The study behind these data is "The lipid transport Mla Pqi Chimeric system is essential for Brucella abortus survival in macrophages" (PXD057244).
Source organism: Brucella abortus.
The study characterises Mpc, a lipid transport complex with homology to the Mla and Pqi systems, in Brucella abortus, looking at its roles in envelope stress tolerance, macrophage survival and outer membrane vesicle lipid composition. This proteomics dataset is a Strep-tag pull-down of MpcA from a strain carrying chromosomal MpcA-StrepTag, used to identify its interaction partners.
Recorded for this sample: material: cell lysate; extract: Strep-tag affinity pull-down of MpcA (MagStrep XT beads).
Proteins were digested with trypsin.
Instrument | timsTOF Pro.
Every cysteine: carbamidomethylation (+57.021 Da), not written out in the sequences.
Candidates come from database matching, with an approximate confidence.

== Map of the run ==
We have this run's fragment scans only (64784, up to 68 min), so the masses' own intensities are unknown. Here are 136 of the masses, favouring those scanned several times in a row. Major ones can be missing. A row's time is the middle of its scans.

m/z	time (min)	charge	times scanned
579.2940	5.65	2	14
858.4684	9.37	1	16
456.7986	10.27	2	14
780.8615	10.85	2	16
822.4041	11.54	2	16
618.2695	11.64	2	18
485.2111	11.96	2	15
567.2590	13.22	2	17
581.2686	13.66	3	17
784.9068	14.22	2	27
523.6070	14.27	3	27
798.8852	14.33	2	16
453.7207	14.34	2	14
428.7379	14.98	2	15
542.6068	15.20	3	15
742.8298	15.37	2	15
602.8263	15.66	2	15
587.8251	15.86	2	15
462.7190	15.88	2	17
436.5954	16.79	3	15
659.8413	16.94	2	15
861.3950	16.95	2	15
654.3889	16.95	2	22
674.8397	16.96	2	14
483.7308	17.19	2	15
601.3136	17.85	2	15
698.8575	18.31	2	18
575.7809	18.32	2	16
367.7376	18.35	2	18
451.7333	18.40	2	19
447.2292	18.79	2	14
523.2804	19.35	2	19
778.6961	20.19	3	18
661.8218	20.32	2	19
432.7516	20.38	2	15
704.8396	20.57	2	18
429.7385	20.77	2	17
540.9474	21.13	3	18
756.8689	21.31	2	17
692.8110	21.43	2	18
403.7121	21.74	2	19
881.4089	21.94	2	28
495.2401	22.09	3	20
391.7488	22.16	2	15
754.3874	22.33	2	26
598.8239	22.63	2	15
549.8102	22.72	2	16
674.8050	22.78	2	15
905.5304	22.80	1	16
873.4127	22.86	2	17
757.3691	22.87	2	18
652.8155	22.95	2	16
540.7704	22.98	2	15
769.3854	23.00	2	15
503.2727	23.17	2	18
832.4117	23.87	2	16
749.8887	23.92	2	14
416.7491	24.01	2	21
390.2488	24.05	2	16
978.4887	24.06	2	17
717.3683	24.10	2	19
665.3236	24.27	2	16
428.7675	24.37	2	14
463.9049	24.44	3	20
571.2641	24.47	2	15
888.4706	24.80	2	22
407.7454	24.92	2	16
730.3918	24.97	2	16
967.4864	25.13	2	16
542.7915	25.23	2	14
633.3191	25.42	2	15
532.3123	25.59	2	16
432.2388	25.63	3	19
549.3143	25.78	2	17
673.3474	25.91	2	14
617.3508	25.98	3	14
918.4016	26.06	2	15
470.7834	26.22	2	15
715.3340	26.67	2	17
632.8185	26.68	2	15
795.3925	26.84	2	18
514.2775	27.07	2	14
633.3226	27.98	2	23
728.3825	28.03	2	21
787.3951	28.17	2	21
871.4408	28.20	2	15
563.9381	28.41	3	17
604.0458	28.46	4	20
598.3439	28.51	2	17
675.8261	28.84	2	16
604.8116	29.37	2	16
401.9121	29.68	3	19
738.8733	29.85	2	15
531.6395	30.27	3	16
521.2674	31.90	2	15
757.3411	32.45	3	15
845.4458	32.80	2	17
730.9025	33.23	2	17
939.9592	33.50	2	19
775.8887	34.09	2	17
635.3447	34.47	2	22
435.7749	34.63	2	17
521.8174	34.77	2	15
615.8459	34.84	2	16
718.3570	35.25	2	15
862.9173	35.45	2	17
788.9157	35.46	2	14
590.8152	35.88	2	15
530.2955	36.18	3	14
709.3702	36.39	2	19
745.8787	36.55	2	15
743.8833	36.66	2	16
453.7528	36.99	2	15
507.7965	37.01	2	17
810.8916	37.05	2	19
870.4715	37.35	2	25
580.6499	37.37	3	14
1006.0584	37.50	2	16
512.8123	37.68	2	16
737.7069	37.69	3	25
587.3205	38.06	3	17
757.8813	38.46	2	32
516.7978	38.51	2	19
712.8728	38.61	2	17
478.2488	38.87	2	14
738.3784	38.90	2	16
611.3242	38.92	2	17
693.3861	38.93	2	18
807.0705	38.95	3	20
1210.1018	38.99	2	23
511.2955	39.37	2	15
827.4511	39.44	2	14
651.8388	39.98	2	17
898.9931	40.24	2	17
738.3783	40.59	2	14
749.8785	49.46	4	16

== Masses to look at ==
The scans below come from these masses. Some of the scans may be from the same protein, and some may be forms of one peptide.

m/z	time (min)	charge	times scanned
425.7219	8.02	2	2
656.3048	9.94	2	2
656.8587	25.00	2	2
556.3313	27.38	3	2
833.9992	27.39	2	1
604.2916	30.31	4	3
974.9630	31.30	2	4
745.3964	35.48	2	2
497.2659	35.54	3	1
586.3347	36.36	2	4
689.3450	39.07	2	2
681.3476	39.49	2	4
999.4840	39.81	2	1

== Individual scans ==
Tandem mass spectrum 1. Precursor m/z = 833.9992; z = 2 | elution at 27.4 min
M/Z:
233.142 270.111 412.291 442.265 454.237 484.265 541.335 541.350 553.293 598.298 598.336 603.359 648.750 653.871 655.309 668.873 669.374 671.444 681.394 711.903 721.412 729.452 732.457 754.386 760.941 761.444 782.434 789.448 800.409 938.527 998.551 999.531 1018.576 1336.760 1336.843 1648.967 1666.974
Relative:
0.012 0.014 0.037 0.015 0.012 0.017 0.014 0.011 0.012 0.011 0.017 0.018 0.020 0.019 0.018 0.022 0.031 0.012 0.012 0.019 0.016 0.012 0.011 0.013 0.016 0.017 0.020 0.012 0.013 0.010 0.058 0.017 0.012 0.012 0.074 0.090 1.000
Labelled peaks:
729.452	y7
998.551	y10 +PGD
412.291	b4
541.335	b5 +E
938.527	b9
1336.760	b13
668.873	b13^2+
760.941	b15^2+ +IA
711.903	y14-H2O^2+
1666.974	p
669.374	b13^2+ isotope
761.444	b15^2+ isotope
Best candidate: ILKGEKPGDIAVDIAK
Reliability: highly likely, 90%
Also possible: nothing close

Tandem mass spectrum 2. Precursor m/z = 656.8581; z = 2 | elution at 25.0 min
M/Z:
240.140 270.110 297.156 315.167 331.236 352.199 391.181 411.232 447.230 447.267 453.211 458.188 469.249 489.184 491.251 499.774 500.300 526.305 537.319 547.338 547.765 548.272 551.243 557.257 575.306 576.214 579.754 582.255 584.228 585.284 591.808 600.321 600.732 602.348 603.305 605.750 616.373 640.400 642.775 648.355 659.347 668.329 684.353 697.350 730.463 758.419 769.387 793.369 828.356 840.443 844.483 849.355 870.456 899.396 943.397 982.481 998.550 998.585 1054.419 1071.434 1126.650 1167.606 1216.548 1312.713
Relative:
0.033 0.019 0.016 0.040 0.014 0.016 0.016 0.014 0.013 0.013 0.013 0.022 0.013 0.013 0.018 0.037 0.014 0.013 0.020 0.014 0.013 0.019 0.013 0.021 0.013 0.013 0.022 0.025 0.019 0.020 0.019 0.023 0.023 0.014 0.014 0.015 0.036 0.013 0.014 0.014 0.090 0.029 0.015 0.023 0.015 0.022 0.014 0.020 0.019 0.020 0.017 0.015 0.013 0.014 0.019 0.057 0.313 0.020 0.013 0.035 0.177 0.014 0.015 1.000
Labelled peaks:
331.236	y3 +IAK
616.373	y6 +AVD
844.483	y8 +DI
998.550	y10 +PG
499.774	y10^2+
1126.650	y11 +K
315.167	b3 +GEK
469.249	b5 +PG
697.350	b7 +DI
982.481	b10 +AVD
297.156	b3-H2O
648.355	p-NH3^2+
1312.713	p
270.110	int(PGD)
Best candidate: GEKPGDIAVDIAK
Reliability: highly likely, 90%
Also possible: nothing close

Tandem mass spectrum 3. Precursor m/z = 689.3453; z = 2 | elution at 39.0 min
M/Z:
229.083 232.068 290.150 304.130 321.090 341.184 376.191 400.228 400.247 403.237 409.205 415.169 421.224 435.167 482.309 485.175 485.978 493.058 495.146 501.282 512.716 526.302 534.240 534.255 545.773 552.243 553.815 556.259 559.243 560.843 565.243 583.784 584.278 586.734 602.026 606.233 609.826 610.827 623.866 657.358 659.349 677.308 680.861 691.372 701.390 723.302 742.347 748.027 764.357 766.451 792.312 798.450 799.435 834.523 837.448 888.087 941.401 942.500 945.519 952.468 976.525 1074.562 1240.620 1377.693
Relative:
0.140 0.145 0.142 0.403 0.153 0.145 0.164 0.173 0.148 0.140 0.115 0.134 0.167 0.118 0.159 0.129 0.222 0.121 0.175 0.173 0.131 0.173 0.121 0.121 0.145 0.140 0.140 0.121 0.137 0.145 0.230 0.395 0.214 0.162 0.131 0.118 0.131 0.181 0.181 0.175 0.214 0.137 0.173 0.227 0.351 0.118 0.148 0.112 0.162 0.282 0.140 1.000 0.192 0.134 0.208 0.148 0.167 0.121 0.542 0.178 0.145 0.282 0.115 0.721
Labelled peaks:
290.150	y2 +DR
403.237	y3 +I
701.390	y6 +QAV
798.450	y7 +P
945.519	y8 +F
1074.562	y9 +E
304.130	b3 +M(ox)GV
677.308	b6 +EFP
415.169	b4-H2O
1377.693	p
376.191	int(VEF)
Best candidate: M(ox)GVEFPQAVIDR
Reliability: almost certain, 99%
Also possible: nothing close

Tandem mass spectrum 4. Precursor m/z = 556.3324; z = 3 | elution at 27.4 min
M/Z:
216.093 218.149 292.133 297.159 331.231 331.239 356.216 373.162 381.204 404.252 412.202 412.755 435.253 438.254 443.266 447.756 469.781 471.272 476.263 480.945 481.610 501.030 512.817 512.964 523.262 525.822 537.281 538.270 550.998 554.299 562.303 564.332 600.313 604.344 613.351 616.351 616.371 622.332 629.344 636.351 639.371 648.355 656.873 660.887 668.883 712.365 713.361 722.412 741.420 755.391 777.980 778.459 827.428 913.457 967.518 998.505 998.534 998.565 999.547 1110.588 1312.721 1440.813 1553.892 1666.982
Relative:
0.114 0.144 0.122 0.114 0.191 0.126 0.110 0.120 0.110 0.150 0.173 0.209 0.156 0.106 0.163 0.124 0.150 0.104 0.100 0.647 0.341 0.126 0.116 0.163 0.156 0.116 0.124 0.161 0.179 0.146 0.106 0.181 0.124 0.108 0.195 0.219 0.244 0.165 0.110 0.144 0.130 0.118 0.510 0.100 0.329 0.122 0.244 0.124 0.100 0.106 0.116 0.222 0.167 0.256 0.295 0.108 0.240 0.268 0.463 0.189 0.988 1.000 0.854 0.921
Relative to scan 2, this peptide measures about 354.27 Da heavier. Shared peaks include scan 2's y3, y6 and y10.
Labelled peaks:
218.149	y2 +AK
331.231	y3 +I
616.371	y6 +AVD
998.565	y10
1312.721	y13 +GEK
656.873	y13^2+
1440.813	y14 +K
480.945	y14^3+
1553.892	y15 +L
469.781	b9^2+
668.883	b13^2+
648.355	y13-NH3^2+
1666.982	p
443.266	int(KGEK)
Best candidate: ILKGEKPGDIAVDIAK
Reliability: highly likely, 90%
Also possible: nothing close

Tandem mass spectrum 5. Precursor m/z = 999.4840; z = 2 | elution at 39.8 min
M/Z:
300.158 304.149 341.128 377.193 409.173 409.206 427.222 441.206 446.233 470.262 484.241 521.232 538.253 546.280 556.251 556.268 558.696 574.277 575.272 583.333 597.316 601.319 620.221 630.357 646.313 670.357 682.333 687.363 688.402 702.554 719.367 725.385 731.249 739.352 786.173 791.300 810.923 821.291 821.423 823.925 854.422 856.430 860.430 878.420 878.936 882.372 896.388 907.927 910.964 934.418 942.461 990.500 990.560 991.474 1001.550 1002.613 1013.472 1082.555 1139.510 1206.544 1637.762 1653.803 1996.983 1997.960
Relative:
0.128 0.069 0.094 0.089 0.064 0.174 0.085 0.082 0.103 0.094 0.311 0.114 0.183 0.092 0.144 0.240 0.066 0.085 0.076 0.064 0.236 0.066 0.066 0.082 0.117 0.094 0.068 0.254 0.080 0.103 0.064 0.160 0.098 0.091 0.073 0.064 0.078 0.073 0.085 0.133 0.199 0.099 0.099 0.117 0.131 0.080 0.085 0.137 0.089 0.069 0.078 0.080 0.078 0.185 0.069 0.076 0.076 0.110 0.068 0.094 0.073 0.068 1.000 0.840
Labelled peaks: none made
Best candidate: unidentified

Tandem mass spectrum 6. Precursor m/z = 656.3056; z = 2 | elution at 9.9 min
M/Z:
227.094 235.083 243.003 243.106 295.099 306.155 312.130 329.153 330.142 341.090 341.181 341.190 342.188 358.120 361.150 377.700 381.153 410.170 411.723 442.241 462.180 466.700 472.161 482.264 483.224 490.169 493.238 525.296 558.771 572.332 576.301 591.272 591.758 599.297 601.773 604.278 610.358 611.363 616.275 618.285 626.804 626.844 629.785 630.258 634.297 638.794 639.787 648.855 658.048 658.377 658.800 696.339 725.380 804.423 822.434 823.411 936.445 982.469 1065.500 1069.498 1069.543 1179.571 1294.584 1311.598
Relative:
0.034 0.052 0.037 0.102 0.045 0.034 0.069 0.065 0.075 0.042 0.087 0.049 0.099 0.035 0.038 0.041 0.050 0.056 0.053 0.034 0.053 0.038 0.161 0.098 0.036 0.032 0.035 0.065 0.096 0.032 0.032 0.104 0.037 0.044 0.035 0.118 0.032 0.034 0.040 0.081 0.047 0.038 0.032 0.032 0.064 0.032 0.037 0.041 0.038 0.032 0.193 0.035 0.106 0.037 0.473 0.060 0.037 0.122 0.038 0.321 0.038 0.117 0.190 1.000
Labelled peaks: none made
Best candidate: no confident match

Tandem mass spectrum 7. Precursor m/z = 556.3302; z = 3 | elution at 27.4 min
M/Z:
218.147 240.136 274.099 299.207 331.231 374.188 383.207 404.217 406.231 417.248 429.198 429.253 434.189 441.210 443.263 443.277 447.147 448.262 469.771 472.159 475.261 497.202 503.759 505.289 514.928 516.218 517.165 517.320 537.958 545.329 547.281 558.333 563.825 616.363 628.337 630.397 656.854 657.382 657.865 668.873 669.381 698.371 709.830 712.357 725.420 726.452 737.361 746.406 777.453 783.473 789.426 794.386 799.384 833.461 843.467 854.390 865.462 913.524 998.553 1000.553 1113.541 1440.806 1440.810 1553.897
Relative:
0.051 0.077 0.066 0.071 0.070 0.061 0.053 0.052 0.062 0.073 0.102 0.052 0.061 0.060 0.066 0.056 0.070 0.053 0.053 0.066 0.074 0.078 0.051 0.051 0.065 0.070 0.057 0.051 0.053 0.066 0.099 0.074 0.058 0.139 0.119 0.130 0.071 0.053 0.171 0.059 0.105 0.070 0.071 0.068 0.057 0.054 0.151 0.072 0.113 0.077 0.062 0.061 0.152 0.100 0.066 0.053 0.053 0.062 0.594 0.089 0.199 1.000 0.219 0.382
Same precursor as scan 4 and at about the same time. Recurring here: that scan's b9^2+, b13^2+, y2, y3, y6, y10, y14 and y15.
Labelled peaks:
218.147	y2 +AK
331.231	y3 +I
545.329	y5 +VD
616.363	y6 +A
998.553	y10
563.825	y11^2+ +K
628.337	y12^2+ +E
656.854	y13^2+ +G
1440.806	y14 +K
1553.897	y15 +L
777.453	y15^2+
469.771	b9^2+
668.873	b13^2+
725.420	b14^2+ +I
299.207	int(LKG)
443.263	int(KGEK)
Best candidate: ILKGEKPGDIAVDIAK
Reliability: almost certain, 99%
Also possible: nothing close

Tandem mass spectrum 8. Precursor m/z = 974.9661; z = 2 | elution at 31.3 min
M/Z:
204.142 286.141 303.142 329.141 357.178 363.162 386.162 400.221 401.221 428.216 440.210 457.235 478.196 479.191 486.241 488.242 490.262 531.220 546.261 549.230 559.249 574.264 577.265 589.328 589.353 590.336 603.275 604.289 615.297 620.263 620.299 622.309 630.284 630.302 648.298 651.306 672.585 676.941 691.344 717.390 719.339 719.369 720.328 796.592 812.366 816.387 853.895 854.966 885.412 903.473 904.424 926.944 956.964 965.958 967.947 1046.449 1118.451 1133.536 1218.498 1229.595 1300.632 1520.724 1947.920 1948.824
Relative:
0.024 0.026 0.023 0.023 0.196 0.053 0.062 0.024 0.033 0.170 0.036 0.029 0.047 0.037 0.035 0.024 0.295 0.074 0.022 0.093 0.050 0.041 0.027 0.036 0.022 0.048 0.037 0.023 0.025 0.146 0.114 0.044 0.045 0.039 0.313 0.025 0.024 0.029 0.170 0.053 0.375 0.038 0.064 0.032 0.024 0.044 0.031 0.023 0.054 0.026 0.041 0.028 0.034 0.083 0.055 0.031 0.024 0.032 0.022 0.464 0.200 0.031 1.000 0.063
Labelled peaks: none made
Best candidate: no reliable match
Part of the spectrum fits: AAVDAGYAPNDWQVGQTGK [z=2] - b4 357.178, b5 428.216, y5 490.262, y6 589.328, b7 648.298, y7 717.390, b8 719.339, b9 816.387, y8 903.473, y11 1229.595, y12 1300.632

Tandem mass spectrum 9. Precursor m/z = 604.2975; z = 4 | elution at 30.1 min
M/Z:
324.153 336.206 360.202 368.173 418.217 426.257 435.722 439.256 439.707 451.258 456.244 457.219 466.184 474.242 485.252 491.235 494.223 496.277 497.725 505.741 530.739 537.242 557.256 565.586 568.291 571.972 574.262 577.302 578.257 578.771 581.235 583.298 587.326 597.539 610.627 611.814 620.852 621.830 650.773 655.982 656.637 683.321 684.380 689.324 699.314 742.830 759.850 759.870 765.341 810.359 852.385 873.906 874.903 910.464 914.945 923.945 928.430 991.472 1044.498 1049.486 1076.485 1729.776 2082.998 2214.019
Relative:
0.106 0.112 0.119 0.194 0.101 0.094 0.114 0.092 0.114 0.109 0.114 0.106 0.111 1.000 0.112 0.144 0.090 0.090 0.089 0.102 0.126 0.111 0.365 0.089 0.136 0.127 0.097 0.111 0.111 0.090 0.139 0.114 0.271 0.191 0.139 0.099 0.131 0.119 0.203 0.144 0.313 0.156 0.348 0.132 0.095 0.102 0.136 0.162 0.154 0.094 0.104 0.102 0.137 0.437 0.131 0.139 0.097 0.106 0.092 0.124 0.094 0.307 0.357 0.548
Labelled peaks: none made
Best candidate: unknown
Part of the spectrum fits: SLMVHVGGDNYSDKPEPLGGGGAR [z=4] - y6 474.242, b5 568.291, y7 587.326, y8 684.380, b16 1729.776

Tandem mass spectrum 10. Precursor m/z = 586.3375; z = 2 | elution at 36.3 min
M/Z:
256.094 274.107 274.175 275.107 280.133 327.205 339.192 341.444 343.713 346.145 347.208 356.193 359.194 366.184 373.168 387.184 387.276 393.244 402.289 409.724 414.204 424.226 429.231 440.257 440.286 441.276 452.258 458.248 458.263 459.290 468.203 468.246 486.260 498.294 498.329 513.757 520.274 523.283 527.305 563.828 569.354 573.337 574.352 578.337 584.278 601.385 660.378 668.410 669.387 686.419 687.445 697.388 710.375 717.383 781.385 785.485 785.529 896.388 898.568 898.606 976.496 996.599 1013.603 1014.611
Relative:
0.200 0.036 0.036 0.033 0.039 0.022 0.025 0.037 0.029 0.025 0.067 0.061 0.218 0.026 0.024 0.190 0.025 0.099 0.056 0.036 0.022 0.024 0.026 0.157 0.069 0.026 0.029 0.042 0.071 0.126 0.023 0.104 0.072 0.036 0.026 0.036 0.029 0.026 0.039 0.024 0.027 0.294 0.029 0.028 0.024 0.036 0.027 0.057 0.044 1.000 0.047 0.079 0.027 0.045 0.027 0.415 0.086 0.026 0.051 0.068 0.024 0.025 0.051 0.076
Labelled peaks:
459.290	y5
573.337	y6 +N
686.419	y7 +I
343.713	y7^2+
785.485	y8 +V
393.244	y8^2+
898.568	y9 +L
1013.603	y10 +D
274.107	b3 +GTD
387.184	b4 +L
486.260	b5 +V
669.387	y7-NH3
441.276	y9-NH3^2+
498.294	y10-H2O^2+
256.094	b3-H2O
468.246	b5-H2O
359.194	a4
458.263	a5
356.193	int(NLGA)
429.231	int(TDLV)
440.286	int(LVIN)
Best candidate: GTDLVINLGAAK
Reliability: almost certain, 99%
Also possible: nothing close

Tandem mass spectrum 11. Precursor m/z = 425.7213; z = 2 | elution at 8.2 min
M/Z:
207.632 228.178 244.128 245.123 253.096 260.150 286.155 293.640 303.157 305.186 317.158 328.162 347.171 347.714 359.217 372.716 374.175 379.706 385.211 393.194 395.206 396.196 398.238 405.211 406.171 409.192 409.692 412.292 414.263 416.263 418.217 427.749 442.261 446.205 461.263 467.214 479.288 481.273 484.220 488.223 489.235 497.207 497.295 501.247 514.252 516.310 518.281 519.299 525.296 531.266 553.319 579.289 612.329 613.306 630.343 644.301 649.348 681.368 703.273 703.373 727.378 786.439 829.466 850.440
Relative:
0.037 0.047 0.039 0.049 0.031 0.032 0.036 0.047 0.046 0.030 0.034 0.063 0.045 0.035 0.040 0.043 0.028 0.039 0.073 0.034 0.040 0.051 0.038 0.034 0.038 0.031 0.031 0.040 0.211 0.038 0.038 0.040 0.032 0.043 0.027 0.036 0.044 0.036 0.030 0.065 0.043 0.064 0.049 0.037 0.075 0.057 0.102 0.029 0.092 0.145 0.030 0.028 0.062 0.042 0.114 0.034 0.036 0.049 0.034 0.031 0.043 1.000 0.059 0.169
Labelled peaks: none made
Best candidate: none found

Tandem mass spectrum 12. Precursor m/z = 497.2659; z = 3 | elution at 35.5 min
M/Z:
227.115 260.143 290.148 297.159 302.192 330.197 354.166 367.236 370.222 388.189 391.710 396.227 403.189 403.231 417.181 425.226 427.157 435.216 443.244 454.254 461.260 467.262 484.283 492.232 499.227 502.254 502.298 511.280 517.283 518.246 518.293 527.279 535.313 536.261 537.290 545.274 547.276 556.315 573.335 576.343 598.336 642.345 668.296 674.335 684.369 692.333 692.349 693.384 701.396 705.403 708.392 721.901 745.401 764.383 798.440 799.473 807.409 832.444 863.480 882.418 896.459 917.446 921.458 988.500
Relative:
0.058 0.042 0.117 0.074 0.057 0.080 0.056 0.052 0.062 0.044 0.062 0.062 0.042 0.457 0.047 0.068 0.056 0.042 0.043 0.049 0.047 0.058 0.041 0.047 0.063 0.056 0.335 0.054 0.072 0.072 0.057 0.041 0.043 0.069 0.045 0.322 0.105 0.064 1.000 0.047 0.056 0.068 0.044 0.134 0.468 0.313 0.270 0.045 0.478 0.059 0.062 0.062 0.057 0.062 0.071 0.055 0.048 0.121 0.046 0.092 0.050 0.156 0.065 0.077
Compared with scan 3, this peptide measures about 112.10 Da heavier. Shared peaks include that scan's y2, y3, y6 and y7.
Labelled peaks:
290.148	y2 +DR
403.231	y3 +I
502.298	y4 +V
573.335	y5 +A
701.396	y6 +Q
798.440	y7 +P
260.143	b2 +KM
545.274	b5 +GVE
692.349	b6 +F
917.446	b8 +PQ
988.500	b9 +A
484.283	y4-H2O
556.315	y5-NH3
684.369	y6-NH3
674.335	b6-H2O
517.283	a5
396.227	int(PQAV)
417.181	int(MGVE)
Best candidate: KMGVEFPQAVIDR
Reliability: almost certain, 99%
Also possible: nothing close

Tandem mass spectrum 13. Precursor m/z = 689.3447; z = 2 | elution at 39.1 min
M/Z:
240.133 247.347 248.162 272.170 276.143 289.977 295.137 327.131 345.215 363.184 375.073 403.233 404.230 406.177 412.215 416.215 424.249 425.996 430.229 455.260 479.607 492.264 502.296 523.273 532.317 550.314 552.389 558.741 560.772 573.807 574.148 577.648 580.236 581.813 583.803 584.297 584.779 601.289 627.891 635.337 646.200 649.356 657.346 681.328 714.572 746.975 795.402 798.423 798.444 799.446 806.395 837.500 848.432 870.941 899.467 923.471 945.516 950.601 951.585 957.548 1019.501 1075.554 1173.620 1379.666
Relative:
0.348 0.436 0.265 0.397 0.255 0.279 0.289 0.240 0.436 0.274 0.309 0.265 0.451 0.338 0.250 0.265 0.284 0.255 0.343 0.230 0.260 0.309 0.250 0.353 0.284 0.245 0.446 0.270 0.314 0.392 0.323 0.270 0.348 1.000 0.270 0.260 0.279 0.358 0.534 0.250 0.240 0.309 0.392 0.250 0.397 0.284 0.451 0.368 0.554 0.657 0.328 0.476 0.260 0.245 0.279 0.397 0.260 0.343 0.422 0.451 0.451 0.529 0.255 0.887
The same precursor as scan 3 and at about the same time. The peaks in common include that scan's y3, y7 and y8.
Labelled peaks:
403.233	y3 +IDR
502.296	y4 +V
798.444	y7 +PQA
945.516	y8 +F
1173.620	y10 +VE
580.236	b5
240.133	b3-CH4SO
276.143	a3
657.346	p-CH4SO^2+
Best candidate: M(ox)GVEFPQAVIDR
Reliability: highly likely, 90%
Also possible: nothing close

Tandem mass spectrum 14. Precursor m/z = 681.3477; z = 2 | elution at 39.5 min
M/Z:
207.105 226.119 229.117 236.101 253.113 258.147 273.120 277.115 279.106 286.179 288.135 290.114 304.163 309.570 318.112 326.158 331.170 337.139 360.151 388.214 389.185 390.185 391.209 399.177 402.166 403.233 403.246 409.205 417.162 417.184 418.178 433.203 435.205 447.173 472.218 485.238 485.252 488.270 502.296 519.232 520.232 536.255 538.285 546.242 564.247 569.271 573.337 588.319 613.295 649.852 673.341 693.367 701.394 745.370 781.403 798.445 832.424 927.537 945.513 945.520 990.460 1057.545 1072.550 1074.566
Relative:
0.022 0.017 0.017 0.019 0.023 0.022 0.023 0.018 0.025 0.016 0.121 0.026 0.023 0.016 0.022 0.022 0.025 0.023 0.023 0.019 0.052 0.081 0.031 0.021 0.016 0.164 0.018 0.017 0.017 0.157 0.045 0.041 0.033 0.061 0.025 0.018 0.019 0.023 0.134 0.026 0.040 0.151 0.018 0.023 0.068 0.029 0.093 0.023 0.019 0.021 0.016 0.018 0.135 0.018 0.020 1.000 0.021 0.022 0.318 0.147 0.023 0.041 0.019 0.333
Compared with scan 13, this peptide measures about 15.99 Da lighter. The peaks in common include scan 13's y3, y4, y7 and y8. Moved by the same mass: that scan's b5 to 564.247.
Labelled peaks:
403.233	y3 +IDR
502.296	y4 +V
573.337	y5 +A
701.394	y6 +Q
798.445	y7 +P
945.513	y8 +F
1074.566	y9 +E
288.135	b3 +MGV
417.184	b4 +E
564.247	b5 +F
1072.550	b10
273.120	y2-NH3
391.209	y7-NH3^2+
1057.545	y9-NH3
399.177	b4-H2O
546.242	b5-H2O
389.185	a4
536.255	a5
226.119	int(PQ)
229.117	int(VE)
Best candidate: MGVEFPQAVIDR
Reliability: almost certain, 99%
Also possible: nothing close

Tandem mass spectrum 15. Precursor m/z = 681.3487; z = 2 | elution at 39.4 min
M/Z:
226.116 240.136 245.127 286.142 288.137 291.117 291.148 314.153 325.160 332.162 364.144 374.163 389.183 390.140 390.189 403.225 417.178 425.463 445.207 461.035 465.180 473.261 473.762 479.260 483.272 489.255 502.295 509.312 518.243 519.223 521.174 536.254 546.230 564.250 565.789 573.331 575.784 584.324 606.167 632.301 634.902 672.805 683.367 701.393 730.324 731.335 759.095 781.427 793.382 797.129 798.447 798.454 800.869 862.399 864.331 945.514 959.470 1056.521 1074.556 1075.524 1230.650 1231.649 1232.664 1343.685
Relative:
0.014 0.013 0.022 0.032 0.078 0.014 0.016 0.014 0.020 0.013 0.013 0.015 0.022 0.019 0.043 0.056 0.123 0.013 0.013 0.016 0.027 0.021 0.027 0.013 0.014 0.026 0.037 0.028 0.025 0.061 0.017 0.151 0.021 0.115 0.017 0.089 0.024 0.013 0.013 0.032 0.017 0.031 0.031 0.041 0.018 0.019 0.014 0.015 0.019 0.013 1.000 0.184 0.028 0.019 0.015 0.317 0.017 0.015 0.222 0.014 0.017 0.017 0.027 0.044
The same precursor as scan 14 and at about the same time. Recurring here: that scan's b5, y3, y4, y5, y6, y7, y8 and y9.
Labelled peaks:
403.225	y3 +IDR
502.295	y4 +V
573.331	y5 +A
701.393	y6 +Q
798.447	y7 +P
945.514	y8 +F
473.261	y8^2+
1074.556	y9 +E
1230.650	y11 +GV
288.137	b3 +MGV
417.178	b4 +E
564.250	b5 +F
959.470	b9
781.427	y7-NH3
546.230	b5-H2O
389.183	a4
536.254	a5
226.116	int(PQ)
245.127	int(FP)
286.142	int(GVE)
1231.649	y11 isotope
Best candidate: MGVEFPQAVIDR
Reliability: almost certain, 99%
Also possible: nothing close

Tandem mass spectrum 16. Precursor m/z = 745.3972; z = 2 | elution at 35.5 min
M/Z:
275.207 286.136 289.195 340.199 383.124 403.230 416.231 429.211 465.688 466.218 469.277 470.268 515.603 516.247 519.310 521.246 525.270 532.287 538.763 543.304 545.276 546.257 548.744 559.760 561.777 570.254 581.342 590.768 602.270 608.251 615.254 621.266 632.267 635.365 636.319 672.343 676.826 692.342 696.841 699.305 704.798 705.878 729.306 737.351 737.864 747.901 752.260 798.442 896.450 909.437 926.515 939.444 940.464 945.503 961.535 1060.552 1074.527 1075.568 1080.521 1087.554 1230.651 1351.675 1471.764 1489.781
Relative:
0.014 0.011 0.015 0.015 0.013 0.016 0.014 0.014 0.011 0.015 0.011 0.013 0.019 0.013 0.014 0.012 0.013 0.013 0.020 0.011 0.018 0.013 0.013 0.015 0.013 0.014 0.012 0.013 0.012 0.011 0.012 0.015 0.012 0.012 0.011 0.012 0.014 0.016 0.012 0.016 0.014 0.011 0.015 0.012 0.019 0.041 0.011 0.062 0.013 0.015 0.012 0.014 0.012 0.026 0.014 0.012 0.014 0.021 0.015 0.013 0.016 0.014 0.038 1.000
Same neutral mass as scan 12, at another charge and at about the same time. Shared peaks include that scan's b5, b6, y3 and y7.
Labelled peaks:
403.230	y3 +IDR
798.442	y7
945.503	y8 +F
1230.651	y11 +GVE
416.231	b4
545.276	b5 +E
692.342	b6 +F
1087.554	b10
672.343	y12-H2O^2+
1489.781	p
Best candidate: KMGVEFPQAVIDR
Reliability: highly likely, 90%
Also possible: nothing close

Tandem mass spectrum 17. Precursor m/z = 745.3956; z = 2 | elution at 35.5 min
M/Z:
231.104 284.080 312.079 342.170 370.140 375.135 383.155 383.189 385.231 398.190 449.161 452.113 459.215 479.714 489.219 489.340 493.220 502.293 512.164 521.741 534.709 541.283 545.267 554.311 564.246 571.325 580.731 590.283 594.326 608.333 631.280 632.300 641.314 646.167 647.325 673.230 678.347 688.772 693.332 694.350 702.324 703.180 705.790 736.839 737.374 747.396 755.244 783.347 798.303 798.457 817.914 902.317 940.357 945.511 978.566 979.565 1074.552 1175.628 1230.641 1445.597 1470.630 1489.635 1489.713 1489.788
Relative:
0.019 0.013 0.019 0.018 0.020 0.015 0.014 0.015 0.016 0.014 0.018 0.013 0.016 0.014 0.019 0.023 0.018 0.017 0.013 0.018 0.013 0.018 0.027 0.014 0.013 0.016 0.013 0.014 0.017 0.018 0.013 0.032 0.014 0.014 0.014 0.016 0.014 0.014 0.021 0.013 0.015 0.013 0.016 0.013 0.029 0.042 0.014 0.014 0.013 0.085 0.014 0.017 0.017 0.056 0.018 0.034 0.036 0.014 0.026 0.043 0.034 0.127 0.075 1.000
Same neutral mass as scan 12, at another charge and at about the same time. The peaks in common include that scan's b5, y4 and y7.
Labelled peaks:
502.293	y4
798.457	y7 +PQA
945.511	y8 +F
1074.552	y9 +E
1230.641	y11 +GV
545.267	b5
Best candidate: KMGVEFPQAVIDR
Reliability: highly likely, 90%
Also possible: nothing close

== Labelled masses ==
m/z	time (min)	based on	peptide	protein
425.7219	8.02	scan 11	unassigned	-
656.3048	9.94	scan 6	unassigned	-
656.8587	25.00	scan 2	GEKPGDIAVDIAK	ABC transporter, periplasmic substrate-binding protein, hypothetical (Q57AK5)
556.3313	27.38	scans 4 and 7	ILKGEKPGDIAVDIAK	ABC transporter, periplasmic substrate-binding protein, hypothetical (Q57AK5)
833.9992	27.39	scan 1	ILKGEKPGDIAVDIAK	ABC transporter, periplasmic substrate-binding protein, hypothetical (Q57AK5)
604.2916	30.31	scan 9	unassigned	-
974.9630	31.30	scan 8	unassigned	-
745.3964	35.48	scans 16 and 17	KMGVEFPQAVIDR	ABC transporter, periplasmic substrate-binding protein, hypothetical (Q57AK5)
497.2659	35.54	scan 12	KMGVEFPQAVIDR	ABC transporter, periplasmic substrate-binding protein, hypothetical (Q57AK5)
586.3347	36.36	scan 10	GTDLVINLGAAK	ABC transporter, periplasmic substrate-binding protein, hypothetical (Q57AK5)
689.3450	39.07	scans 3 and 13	M(ox)GVEFPQAVIDR	ABC transporter, periplasmic substrate-binding protein, hypothetical (Q57AK5)
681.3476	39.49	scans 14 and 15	MGVEFPQAVIDR	ABC transporter, periplasmic substrate-binding protein, hypothetical (Q57AK5)
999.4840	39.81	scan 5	unassigned	-

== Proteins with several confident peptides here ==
- Scans 1, 2, 3, 4, 7, 10, 12, 13, 14, 15, 16 and 17: 5 peptides of ABC transporter, periplasmic substrate-binding protein, hypothetical (BruAb1_2028, Q57AK5). These scans cover residues 275-315 of its 321 residues.